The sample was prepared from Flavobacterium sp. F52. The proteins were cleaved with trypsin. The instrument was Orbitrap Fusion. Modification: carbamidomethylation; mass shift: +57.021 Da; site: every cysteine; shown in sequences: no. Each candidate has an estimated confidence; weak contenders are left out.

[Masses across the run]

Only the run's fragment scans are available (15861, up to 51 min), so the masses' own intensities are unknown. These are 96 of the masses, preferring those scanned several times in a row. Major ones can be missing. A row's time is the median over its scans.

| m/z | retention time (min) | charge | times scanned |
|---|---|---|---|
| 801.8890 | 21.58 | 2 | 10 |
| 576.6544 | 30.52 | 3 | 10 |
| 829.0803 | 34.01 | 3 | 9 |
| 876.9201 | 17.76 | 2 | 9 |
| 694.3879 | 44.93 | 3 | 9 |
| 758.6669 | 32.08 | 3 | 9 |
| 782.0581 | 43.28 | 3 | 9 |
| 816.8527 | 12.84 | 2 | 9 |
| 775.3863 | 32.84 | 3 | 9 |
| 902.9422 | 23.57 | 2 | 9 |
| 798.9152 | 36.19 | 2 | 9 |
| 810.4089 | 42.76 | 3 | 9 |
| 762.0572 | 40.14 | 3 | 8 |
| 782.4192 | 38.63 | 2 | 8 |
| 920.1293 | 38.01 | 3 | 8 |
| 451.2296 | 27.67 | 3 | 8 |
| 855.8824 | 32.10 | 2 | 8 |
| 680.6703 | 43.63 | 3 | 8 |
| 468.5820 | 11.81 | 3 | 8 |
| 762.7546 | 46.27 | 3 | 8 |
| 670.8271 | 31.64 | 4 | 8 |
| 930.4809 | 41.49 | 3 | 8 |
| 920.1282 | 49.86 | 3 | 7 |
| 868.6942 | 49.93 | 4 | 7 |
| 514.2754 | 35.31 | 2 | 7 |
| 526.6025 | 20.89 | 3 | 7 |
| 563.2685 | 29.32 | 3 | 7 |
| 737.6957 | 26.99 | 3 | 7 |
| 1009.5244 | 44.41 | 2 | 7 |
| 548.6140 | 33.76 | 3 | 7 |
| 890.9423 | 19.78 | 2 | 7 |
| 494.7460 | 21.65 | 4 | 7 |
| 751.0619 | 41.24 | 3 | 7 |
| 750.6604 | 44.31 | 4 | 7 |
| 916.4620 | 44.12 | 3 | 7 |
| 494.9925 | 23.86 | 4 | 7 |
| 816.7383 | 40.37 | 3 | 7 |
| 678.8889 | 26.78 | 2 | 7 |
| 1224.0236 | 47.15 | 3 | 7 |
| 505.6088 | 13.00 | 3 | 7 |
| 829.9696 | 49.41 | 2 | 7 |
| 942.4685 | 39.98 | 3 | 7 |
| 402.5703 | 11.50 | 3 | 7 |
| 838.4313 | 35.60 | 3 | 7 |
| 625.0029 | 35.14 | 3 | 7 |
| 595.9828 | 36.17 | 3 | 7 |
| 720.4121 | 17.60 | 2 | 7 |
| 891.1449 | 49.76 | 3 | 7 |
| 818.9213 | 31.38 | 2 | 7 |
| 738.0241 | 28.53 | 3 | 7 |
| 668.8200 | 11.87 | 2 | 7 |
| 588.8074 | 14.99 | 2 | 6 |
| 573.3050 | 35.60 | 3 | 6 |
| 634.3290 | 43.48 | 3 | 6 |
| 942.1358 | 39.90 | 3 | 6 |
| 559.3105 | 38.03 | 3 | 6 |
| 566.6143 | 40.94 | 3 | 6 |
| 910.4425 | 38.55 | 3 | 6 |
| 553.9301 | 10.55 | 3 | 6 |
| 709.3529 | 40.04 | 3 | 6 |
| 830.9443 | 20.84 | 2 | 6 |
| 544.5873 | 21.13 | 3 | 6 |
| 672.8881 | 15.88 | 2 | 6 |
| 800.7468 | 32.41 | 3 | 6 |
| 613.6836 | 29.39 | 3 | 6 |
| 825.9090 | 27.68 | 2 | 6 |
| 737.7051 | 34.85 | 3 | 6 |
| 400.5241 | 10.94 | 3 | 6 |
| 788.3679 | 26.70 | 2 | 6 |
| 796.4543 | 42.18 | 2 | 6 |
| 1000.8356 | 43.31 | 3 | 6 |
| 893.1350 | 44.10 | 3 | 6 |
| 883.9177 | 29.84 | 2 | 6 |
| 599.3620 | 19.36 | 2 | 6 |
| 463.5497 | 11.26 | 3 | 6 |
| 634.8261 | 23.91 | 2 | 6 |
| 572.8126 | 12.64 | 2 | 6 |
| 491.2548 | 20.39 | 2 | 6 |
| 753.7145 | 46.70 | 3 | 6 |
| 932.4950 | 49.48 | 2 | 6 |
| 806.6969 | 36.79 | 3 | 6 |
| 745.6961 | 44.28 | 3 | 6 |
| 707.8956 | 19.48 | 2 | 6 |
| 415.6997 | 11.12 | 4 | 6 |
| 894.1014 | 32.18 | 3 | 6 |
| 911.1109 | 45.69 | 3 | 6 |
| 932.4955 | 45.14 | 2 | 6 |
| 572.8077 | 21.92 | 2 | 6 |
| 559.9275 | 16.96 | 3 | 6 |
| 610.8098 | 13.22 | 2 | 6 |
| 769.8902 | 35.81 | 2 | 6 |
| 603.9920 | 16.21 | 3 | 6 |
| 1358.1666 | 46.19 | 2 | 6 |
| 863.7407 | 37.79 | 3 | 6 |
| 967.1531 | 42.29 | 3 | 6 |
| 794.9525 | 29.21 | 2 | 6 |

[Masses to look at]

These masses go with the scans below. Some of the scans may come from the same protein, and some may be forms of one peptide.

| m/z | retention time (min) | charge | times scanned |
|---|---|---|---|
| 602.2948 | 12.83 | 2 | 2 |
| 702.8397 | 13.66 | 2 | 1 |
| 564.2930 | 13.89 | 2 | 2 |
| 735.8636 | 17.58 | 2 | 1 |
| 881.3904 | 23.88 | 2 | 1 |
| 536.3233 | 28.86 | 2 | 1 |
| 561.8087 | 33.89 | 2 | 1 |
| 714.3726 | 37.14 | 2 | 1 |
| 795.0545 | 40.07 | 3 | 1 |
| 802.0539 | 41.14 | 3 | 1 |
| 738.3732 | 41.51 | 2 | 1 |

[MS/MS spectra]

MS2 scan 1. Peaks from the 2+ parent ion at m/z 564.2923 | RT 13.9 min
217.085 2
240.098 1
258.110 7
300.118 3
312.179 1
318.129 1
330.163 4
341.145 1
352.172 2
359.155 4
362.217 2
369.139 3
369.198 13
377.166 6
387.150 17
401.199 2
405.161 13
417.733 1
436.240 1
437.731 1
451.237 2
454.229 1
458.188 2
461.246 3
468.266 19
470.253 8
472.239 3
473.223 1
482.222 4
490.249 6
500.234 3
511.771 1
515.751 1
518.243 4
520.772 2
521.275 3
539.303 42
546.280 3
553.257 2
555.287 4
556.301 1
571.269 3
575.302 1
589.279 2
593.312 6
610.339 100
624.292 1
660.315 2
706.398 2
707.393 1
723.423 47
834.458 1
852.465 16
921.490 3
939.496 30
Interpretation: STSEIAAVGHR (confident, 99%)
From: Acetate kinase (ackA_1, A0AAC9CX15, Flavobacterium anhuiense)
Assigned peaks: 610.34 y6, 723.42 y7, 539.30 y5, 939.50 y9, 468.27 y4, 387.15 b4-H2O, 852.47 y8, 369.20 y3, 405.16 b4, 470.25 y9^2+, 258.11 b3-H2O, 377.17 a4, 490.25 a5, 593.31 y6-NH3, 330.16 int(SEI), 555.29 p-H2O^2+, 518.24 b5, 500.23 b5-H2O, 921.49 y9-H2O, 300.12 int(TSE-H2O), 571.27 b6-H2O, 461.25 y9-H2O^2+, 451.24 y4-NH3, 706.40 y7-NH3, 362.22 y7^2+, 660.32 b7, 589.28 b6, 352.17 y3-NH3, 401.20 int(SEIA), 520.77 y10^2+, 312.18 y2, 417.73 y8-H2O^2+, 834.46 y8-H2O, 318.13 int(TSE), 511.77 y10-H2O^2+

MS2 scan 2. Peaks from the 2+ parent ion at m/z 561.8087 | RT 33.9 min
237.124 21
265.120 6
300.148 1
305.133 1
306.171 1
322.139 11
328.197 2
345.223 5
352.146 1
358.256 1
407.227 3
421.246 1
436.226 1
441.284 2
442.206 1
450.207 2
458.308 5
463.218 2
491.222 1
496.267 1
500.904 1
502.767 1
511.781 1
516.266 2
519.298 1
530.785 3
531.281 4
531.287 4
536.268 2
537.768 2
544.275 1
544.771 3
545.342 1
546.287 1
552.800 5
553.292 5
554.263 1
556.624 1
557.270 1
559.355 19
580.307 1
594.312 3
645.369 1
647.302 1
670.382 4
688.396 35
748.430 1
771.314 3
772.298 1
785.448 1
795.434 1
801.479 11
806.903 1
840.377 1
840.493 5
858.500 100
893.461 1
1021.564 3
Interpretation: TYGLETIGLR (confident, 99%)
From: UDP-N-acetylglucosamine 4-epimerase (SAMN02927916_3608, A0ABY0LZN8, Flavobacterium anhuiense)
Assigned peaks: 858.50 y8, 688.40 y6, 237.12 a2, 559.36 y5, 322.14 b3, 801.48 y7, 265.12 b2, 552.80 p-H2O^2+, 345.22 y3, 458.31 y4, 840.49 y8-H2O, 553.29 p-NH3^2+, 670.38 y6-H2O, 1021.56 y9, 328.20 y3-NH3, 463.22 int(YGLE), 441.28 y4-NH3, 647.30 b6-H2O, 502.77 y9-NH3^2+

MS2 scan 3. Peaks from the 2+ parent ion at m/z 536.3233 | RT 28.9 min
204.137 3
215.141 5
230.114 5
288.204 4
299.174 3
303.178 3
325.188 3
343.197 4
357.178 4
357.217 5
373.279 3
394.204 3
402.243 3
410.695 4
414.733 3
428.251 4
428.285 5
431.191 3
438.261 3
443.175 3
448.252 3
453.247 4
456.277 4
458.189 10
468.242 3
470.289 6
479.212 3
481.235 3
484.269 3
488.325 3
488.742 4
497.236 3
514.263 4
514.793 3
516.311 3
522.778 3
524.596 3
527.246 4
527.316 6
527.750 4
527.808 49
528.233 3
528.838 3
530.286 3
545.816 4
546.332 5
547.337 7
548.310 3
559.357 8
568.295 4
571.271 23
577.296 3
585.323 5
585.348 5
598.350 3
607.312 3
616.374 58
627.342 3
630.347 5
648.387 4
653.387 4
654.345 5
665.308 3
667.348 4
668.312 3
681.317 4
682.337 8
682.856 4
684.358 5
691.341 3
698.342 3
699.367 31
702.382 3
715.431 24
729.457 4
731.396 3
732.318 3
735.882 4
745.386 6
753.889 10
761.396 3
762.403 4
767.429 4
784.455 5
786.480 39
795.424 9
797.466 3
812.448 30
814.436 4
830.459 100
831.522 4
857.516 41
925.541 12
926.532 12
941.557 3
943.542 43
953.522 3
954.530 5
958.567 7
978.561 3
Interpretation: LTAGIGGTIIR (fairly confident, 90%)
From: Beta-propeller domain-containing protein, methanol dehydrogenase (NU08_1253, A0A444W1D7, Flavobacterium anhuiense)
Assigned peaks: 616.37 y6, 527.81 p-NH3^2+, 857.52 y9, 786.48 y8, 559.36 y5, 958.57 y10, 527.32 p-H2O^2+, 784.46 b9, 215.14 b2, 230.11 int(TAG), 428.29 a5, 456.28 b5, 729.46 y7, 343.20 b4, 288.20 y2, 325.19 b4-H2O, 941.56 y10-NH3

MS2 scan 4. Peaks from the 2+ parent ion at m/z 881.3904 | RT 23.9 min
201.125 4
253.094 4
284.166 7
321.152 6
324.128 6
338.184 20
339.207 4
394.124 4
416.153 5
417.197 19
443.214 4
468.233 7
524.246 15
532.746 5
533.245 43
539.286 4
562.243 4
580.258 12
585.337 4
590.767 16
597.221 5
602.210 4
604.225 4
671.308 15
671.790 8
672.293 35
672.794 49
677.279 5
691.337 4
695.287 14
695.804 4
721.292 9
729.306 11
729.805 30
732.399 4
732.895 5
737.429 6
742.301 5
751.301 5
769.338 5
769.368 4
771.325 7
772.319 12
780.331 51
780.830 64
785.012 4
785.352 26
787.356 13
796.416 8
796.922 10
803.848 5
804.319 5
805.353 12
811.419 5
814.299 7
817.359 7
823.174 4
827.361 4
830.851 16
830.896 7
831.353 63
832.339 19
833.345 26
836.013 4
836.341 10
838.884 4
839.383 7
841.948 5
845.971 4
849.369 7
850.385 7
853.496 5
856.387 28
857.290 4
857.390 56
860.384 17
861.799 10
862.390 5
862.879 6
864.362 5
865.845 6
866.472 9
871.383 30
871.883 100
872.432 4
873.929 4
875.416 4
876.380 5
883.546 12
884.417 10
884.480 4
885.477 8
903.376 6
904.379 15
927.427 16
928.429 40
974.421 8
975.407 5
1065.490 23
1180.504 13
Interpretation: VTTDYDHAANFSEYK with an M+1 precursor (fairly confident, 95%)
From: Bifunctional aldehyde dehydrogenase/enoyl-CoA hydratase (NU08_0751, A0A444W247, Flavobacterium anhuiense)
Assigned peaks: 871.88 p-H2O^2+, 780.83 y13^2+, 831.35 y14^2+, 672.79 y11^2+, 833.35 b7 isotope, 832.34 b7, 417.20 b4, 904.38 b8 isotope, 695.29 b6, 787.36 y6, 772.32 y13-NH3^2+, 580.26 b5, 721.29 y12-H2O^2+, 974.42 b9, 324.13 int(DHA), 903.38 b8, 416.15 int(YDH), 677.28 b6-H2O, 769.34 y6-H2O, 201.13 b2, 394.12 int(DYD), 562.24 b5-H2O

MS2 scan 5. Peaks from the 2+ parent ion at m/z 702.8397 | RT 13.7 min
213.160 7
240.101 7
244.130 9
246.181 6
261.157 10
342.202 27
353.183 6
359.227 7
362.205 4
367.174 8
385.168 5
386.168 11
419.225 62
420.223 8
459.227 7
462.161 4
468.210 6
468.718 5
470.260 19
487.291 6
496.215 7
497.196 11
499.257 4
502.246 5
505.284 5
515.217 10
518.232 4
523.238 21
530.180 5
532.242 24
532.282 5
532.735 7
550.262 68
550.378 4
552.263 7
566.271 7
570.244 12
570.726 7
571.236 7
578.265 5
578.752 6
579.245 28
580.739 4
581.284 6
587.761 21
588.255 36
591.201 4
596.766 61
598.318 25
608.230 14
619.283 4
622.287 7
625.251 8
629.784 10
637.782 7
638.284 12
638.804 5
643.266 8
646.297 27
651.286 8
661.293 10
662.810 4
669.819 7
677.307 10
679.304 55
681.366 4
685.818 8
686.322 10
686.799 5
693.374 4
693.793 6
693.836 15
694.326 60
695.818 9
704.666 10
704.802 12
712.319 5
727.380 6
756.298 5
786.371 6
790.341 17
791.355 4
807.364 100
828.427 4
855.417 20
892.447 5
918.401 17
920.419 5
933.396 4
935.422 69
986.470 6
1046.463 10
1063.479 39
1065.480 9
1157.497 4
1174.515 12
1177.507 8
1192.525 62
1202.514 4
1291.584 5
Interpretation: LVEQQQEMGTNK (confident, 99%)
From: Cytidylate kinase (cmk, A0AAC9D532, Flavobacterium anhuiense)
Assigned peaks: 807.36 y7, 935.42 y8, 550.26 y5, 419.23 y4, 1192.53 y10, 596.77 y10^2+, 694.33 p-NH3^2+, 679.30 y6, 1063.48 y9, 588.26 y10-NH3^2+, 646.30 y11^2+, 342.20 b3, 598.32 b5, 532.24 y9^2+, 523.24 y9-H2O^2+, 587.76 y10-H2O^2+, 855.42 b7, 470.26 b4, 790.34 y7-NH3, 918.40 y8-NH3, 693.84 p-H2O^2+, 1174.52 y10-H2O, 386.17 int(EQQ), 261.16 y2, 661.29 y6-H2O, 1046.46 y9-NH3, 244.13 y2-NH3, 213.16 b2, 637.78 y11-NH3^2+, 986.47 b8, 468.21 y8^2+, 581.28 b5-NH3, 1291.58 y11, 362.21 y3

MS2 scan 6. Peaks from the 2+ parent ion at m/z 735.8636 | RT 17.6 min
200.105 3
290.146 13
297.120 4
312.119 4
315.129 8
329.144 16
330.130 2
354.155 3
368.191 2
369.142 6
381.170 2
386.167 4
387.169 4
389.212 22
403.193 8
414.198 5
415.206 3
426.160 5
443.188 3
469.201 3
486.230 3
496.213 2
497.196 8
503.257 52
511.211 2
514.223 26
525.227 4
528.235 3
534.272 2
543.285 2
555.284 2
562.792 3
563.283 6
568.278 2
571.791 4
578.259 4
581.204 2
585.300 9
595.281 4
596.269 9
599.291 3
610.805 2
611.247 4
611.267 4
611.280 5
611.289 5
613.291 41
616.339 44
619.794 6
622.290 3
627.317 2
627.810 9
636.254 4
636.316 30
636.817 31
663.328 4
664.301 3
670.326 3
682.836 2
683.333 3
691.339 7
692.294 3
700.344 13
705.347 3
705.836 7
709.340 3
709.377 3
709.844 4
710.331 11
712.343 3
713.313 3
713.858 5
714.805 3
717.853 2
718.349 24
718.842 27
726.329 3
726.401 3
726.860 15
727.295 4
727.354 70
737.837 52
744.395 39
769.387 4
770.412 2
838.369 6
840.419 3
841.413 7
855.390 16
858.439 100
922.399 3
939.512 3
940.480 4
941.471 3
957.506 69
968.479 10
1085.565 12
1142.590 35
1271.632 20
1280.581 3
Interpretation: AQQ[Deamidated]GQVNQLNVDR (confident, 99%)
From: Bifunctional aldehyde dehydrogenase/enoyl-CoA hydratase (NU08_0751, A0A444W247, Flavobacterium anhuiense)
Assigned peaks: 858.44 y7, 727.35 p-NH3^2+, 957.51 y8, 503.26 y4, 616.34 y5, 613.29 b6, 744.40 y6, 1142.59 y10, 636.82 y11^2+ isotope, 636.32 y11^2+, 514.22 b5, 389.21 y3, 1271.63 y11, 855.39 b8, 329.14 b3, 726.86 p-H2O^2+, 290.15 y2, 700.34 y12^2+, 1085.57 y9, 968.48 b9, 596.27 b6-NH3, 627.81 y11-NH3^2+, 585.30 a6, 497.20 b5-NH3, 315.13 int(QQ[Deamidated]G), 841.41 y7-NH3, 691.34 y12-H2O^2+, 563.28 y10-NH3^2+, 838.37 b8-NH3, 369.14 b4-NH3, 414.20 int(Q[Deamidated]GQV), 595.28 b6-H2O, 312.12 b3-NH3, 940.48 y8-NH3, 386.17 b4, 571.79 y10^2+, 486.23 y4-NH3, 443.19 int(QQ[Deamidated]GQ), 840.42 y7-H2O, 562.79 y10-H2O^2+, 200.11 b2, 627.32 y11-H2O^2+, 496.21 b5-H2O, 543.29 y9^2+

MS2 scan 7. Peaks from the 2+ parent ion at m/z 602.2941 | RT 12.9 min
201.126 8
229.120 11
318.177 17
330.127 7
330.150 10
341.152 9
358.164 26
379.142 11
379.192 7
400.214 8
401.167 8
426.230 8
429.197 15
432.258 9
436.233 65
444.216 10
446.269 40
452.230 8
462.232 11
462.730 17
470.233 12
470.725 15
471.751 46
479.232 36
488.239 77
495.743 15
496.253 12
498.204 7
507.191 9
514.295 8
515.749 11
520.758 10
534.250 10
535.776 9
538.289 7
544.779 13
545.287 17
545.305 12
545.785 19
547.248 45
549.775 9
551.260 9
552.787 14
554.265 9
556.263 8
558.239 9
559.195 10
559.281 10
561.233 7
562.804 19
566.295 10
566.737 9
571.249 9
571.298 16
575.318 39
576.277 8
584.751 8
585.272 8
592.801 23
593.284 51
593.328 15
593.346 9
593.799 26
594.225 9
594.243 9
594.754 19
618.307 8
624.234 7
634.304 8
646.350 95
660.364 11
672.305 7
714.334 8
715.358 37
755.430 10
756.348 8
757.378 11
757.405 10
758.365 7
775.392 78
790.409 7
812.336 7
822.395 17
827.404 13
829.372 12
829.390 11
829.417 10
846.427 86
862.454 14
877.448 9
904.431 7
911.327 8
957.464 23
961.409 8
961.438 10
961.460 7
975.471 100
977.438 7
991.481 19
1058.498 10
Interpretation: DIEAEAEKGNK (confident, 99%)
From: Acetate kinase (ackA_1, A0AAC9CX15, Flavobacterium anhuiense)
Assigned peaks: 975.47 y9, 646.35 y6, 846.43 y8, 775.39 y7, 488.24 y9^2+, 593.28 p-H2O^2+, 446.27 y4, 575.32 y5, 479.23 y9-H2O^2+, 358.16 b3, 957.46 y9-H2O, 318.18 y3, 429.20 b4, 544.78 y10^2+, 757.38 y7-H2O, 229.12 b2, 829.42 y8-NH3, 535.78 y10-H2O^2+, 558.24 b5, 201.13 a2, 401.17 int(EAEA), 379.19 y7-H2O^2+, 758.37 y7-NH3, 330.13 int(EAE)

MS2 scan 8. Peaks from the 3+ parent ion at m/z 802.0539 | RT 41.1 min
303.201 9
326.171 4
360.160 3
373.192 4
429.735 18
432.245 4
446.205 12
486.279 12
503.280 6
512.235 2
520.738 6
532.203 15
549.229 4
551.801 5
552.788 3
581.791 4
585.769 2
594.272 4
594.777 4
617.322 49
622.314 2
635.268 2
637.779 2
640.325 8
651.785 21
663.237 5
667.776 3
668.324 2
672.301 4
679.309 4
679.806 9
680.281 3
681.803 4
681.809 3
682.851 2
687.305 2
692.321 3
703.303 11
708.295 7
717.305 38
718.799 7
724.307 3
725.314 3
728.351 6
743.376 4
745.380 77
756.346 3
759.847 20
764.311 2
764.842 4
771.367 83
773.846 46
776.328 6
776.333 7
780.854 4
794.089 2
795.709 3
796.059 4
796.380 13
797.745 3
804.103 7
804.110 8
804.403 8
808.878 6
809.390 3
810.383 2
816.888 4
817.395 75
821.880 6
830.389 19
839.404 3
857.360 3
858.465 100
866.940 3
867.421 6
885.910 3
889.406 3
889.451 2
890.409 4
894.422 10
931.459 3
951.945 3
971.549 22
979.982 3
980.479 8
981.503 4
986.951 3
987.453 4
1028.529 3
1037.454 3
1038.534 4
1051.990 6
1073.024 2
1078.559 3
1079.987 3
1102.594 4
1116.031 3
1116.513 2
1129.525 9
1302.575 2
Interpretation: MKDAPEVPGDFDMILQNAEGVK (confident, 99%)
From: Oxidoreductase domain-containing protein (NU08_4474, A0A444VS81, Flavobacterium anhuiense)
Assigned peaks: 858.47 y8, 771.37 b7, 745.38 y7, 817.40 y15^2+, 617.32 y6, 773.85 b14^2+, 717.31 b13^2+, 971.55 y9, 651.79 b12^2+, 830.39 b15^2+, 429.74 y8^2+, 532.20 int(PGDFD), 796.38 p-NH3^3+, 486.28 y9^2+, 446.21 b4, 894.42 b16^2+, 1129.53 b21^2+, 303.20 y3, 708.30 b13-H2O^2+, 503.28 y5, 821.88 b15-NH3^2+, 808.88 y15-NH3^2+, 520.74 b10^2+, 728.35 y7-NH3, 551.80 y10^2+, 987.45 b18^2+ isotope, 432.25 y4, 672.30 b6, 594.78 b11^2+ isotope, 594.27 b11^2+, 743.38 a7, 764.84 b14-H2O^2+, 1102.59 y10, 373.19 y7^2+, 326.17 int(PEV), 1079.99 b20^2+, 979.98 y18^2+, 360.16 int(DMI), 885.91 b16-NH3^2+, 931.46 y17^2+, 986.95 b18^2+, 1302.58 b12, 682.85 y12^2+

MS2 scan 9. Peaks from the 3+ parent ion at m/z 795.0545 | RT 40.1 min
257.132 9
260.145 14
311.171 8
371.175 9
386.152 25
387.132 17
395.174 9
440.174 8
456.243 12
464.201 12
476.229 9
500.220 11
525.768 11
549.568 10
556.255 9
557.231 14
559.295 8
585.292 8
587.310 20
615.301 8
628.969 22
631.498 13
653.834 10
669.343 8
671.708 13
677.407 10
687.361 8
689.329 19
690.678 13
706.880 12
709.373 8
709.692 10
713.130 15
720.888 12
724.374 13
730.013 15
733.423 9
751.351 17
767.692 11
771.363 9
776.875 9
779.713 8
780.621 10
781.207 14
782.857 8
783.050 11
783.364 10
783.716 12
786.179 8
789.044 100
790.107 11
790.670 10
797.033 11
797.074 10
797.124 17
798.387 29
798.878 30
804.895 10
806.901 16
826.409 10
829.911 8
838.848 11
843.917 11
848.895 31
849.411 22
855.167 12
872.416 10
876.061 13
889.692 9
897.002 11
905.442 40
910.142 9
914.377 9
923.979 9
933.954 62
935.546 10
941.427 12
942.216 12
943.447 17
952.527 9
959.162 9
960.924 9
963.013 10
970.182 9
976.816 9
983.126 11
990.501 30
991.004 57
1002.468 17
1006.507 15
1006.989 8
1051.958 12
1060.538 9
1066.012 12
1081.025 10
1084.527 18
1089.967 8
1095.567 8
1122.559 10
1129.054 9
Interpretation: QSGMLGLTGYSDLRDIEAEAEK (fairly confident, 90%)
From: Acetate kinase (ackA_1, A0AAC9CX15, Flavobacterium anhuiense)
Assigned peaks: 789.04 p-H2O^3+, 933.95 y17^2+, 991.00 y18^2+ isotope, 905.44 y16^2+, 848.90 y15^2+, 990.50 y18^2+, 798.39 y14^2+, 386.15 b4-H2O, 587.31 y10^2+, 1084.53 y20^2+, 387.13 b4-NH3, 557.23 b6-NH3, 500.22 b5-NH3, 476.23 y4, 556.26 b6-H2O, 771.36 b8-NH3, 1060.54 y9, 687.36 b7, 669.34 b7-H2O

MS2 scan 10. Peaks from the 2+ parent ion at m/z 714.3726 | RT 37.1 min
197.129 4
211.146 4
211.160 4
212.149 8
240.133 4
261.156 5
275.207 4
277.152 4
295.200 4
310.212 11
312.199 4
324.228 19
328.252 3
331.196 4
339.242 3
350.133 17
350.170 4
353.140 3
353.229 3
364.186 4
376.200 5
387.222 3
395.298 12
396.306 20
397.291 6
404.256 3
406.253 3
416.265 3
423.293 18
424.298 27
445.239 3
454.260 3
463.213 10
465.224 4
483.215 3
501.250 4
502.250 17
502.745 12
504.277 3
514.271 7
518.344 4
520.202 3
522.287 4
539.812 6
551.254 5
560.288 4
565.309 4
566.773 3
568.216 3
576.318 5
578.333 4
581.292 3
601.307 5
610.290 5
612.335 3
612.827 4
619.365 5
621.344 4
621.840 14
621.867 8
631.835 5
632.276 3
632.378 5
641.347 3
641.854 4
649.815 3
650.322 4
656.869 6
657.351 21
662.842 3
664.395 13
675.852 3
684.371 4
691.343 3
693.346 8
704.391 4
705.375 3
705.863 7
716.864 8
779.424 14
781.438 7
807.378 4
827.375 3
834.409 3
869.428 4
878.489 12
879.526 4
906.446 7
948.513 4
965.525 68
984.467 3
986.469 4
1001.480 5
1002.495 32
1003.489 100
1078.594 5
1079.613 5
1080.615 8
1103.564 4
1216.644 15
Interpretation: DAYISVDFLEKK (confident, 99%)
From: Oxidoreductase domain-containing protein (NU08_4474, A0A444VS81, Flavobacterium anhuiense)
Assigned peaks: 965.53 y8, 350.13 b3, 779.42 y6, 664.40 y5, 878.49 y7, 463.21 b4, 705.86 p-NH3^2+, 539.81 y9^2+, 656.87 y11^2+, 1078.59 y9, 621.34 y10^2+, 275.21 y2, 612.83 y10-NH3^2+, 948.51 y8-NH3, 364.19 int(YIS), 387.22 y3-NH3, 612.34 y10-H2O^2+, 705.38 p-H2O^2+, 404.26 y3

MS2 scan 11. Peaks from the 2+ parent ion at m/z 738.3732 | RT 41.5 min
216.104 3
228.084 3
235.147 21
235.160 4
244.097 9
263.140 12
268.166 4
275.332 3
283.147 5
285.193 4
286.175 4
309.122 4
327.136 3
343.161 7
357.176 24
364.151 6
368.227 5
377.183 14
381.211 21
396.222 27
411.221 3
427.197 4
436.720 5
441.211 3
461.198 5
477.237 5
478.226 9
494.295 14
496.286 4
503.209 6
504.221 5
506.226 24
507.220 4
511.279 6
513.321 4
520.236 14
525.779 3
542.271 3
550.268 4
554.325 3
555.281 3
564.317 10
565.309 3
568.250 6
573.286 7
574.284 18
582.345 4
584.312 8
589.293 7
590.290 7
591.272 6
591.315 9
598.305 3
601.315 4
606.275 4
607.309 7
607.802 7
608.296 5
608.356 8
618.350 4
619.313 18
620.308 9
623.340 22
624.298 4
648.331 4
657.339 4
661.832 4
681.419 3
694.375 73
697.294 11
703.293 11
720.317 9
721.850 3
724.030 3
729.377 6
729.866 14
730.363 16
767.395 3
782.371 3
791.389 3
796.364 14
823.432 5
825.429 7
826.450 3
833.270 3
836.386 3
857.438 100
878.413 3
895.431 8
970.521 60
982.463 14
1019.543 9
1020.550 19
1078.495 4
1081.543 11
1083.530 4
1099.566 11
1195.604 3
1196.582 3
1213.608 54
Interpretation: YVNELYAEIFSK (confident, 99%)
From: UDP-N-acetylglucosamine 4-epimerase (SAMN02927916_3608, A0ABY0LZN8, Flavobacterium anhuiense)
Assigned peaks: 857.44 y7, 694.38 y6, 970.52 y8, 1213.61 y10, 357.18 int(NEL), 506.23 b4, 623.34 y5, 381.21 y3, 235.15 a2, 619.31 b5, 730.36 p-NH3^2+ isotope, 520.24 int(NELY), 377.18 b3, 729.87 p-NH3^2+, 982.46 b8, 494.30 y4, 263.14 b2, 1099.57 y9, 1081.54 y9-H2O, 478.23 a4, 591.32 a5, 343.16 int(VNE), 607.31 y10^2+, 364.15 int(YAE), 729.38 p-H2O^2+, 477.24 int(ELYA), 648.33 y11-NH3^2+, 1078.50 b9-NH3, 1196.58 y10-NH3, 598.31 y10-H2O^2+, 782.37 b6, 836.39 b7-NH3, 1195.60 y10-H2O

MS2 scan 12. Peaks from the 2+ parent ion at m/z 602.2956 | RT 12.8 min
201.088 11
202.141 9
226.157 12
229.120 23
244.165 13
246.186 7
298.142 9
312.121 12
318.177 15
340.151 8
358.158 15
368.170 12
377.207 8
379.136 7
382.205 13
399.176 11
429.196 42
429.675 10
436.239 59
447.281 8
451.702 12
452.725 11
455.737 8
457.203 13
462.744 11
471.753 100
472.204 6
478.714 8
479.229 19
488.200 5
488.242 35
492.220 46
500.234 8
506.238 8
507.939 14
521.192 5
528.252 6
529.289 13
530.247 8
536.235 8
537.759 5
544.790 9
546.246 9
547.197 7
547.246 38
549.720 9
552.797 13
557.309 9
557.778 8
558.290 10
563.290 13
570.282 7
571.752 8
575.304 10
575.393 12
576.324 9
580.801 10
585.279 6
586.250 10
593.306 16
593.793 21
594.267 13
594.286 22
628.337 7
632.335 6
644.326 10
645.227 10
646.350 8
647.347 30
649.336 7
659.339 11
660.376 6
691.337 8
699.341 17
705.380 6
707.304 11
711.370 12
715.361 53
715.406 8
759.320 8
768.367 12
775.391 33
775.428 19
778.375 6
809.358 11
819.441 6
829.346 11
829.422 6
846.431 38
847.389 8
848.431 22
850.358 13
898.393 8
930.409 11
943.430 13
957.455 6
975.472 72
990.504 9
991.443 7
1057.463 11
The same precursor as scan 7 and at about the same time. Shared peaks include scan 7's y3, y5, y6, y7, y8, y9, y9^2+ and y10^2+.
Interpretation: DIEAEAEKGNK (confident, 99%)
From: Acetate kinase (ackA_1, A0AAC9CX15, Flavobacterium anhuiense)
Assigned peaks: 975.47 y9, 429.20 b4, 846.43 y8, 488.24 y9^2+, 775.39 y7, 229.12 b2, 593.79 p-NH3^2+, 479.23 y9-H2O^2+, 358.16 b3, 318.18 y3, 943.43 b9, 1057.46 b10, 558.29 y5-NH3, 575.30 y5, 544.79 y10^2+, 557.31 y5-H2O, 646.35 y6, 340.15 b3-H2O, 628.34 y6-H2O, 957.46 y9-H2O

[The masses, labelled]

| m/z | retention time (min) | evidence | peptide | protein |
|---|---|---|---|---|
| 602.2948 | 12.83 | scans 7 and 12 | DIEAEAEKGNK | Acetate kinase (A0AAC9CX15) |
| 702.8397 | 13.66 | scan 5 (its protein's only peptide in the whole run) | LVEQQQEMGTNK | cmk (rests on one peptide) |
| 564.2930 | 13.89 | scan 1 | STSEIAAVGHR | Acetate kinase (A0AAC9CX15) |
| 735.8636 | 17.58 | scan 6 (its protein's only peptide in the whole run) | AQQ[Deamidated]GQVNQLNVDR | Bifunctional aldehyde dehydrogenase/enoyl-CoA hydratase (A0A444W247) (rests on one peptide) |
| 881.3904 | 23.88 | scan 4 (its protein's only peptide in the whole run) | VTTDYDHAANFSEYK with an M+1 precursor | Bifunctional aldehyde dehydrogenase/enoyl-CoA hydratase (A0A444W247) (rests on one peptide) |
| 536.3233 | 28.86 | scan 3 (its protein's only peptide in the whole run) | LTAGIGGTIIR | Beta-propeller domain-containing protein, methanol dehydrogenase (A0A444W1D7) (rests on one peptide) |
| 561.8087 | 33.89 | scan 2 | TYGLETIGLR | UDP-N-acetylglucosamine 4-epimerase (A0ABY0LZN8) |
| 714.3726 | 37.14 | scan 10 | DAYISVDFLEKK | Oxidoreductase domain-containing protein (A0A444VS81) |
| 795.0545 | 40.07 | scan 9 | QSGMLGLTGYSDLRDIEAEAEK | Acetate kinase (A0AAC9CX15) |
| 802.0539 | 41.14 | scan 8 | MKDAPEVPGDFDMILQNAEGVK | Oxidoreductase domain-containing protein (A0A444VS81) |
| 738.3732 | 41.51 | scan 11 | YVNELYAEIFSK | UDP-N-acetylglucosamine 4-epimerase (A0ABY0LZN8) |

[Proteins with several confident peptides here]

- Scans 1, 7, 9 and 12: 3 peptides of Acetate kinase (ackA_1, A0AAC9CX15, Flavobacterium anhuiense). These scans cover residues 80-90 and 267-291 of its 394 residues.
- Scans 2 and 11: 2 peptides of UDP-N-acetylglucosamine 4-epimerase (SAMN02927916_3608, A0ABY0LZN8, Flavobacterium anhuiense). These scans cover residues 155-176 of its 327 residues.
- Scans 4 and 6: 2 peptides of Bifunctional aldehyde dehydrogenase/enoyl-CoA hydratase (NU08_0751, A0A444W247, Flavobacterium anhuiense). These scans cover residues 28-42 and 51-63 of its 193 residues.
- Scans 8 and 10: 2 peptides of Oxidoreductase domain-containing protein (NU08_4474, A0A444VS81, Flavobacterium anhuiense). These scans cover residues 227-238 and 244-265 of its 321 residues.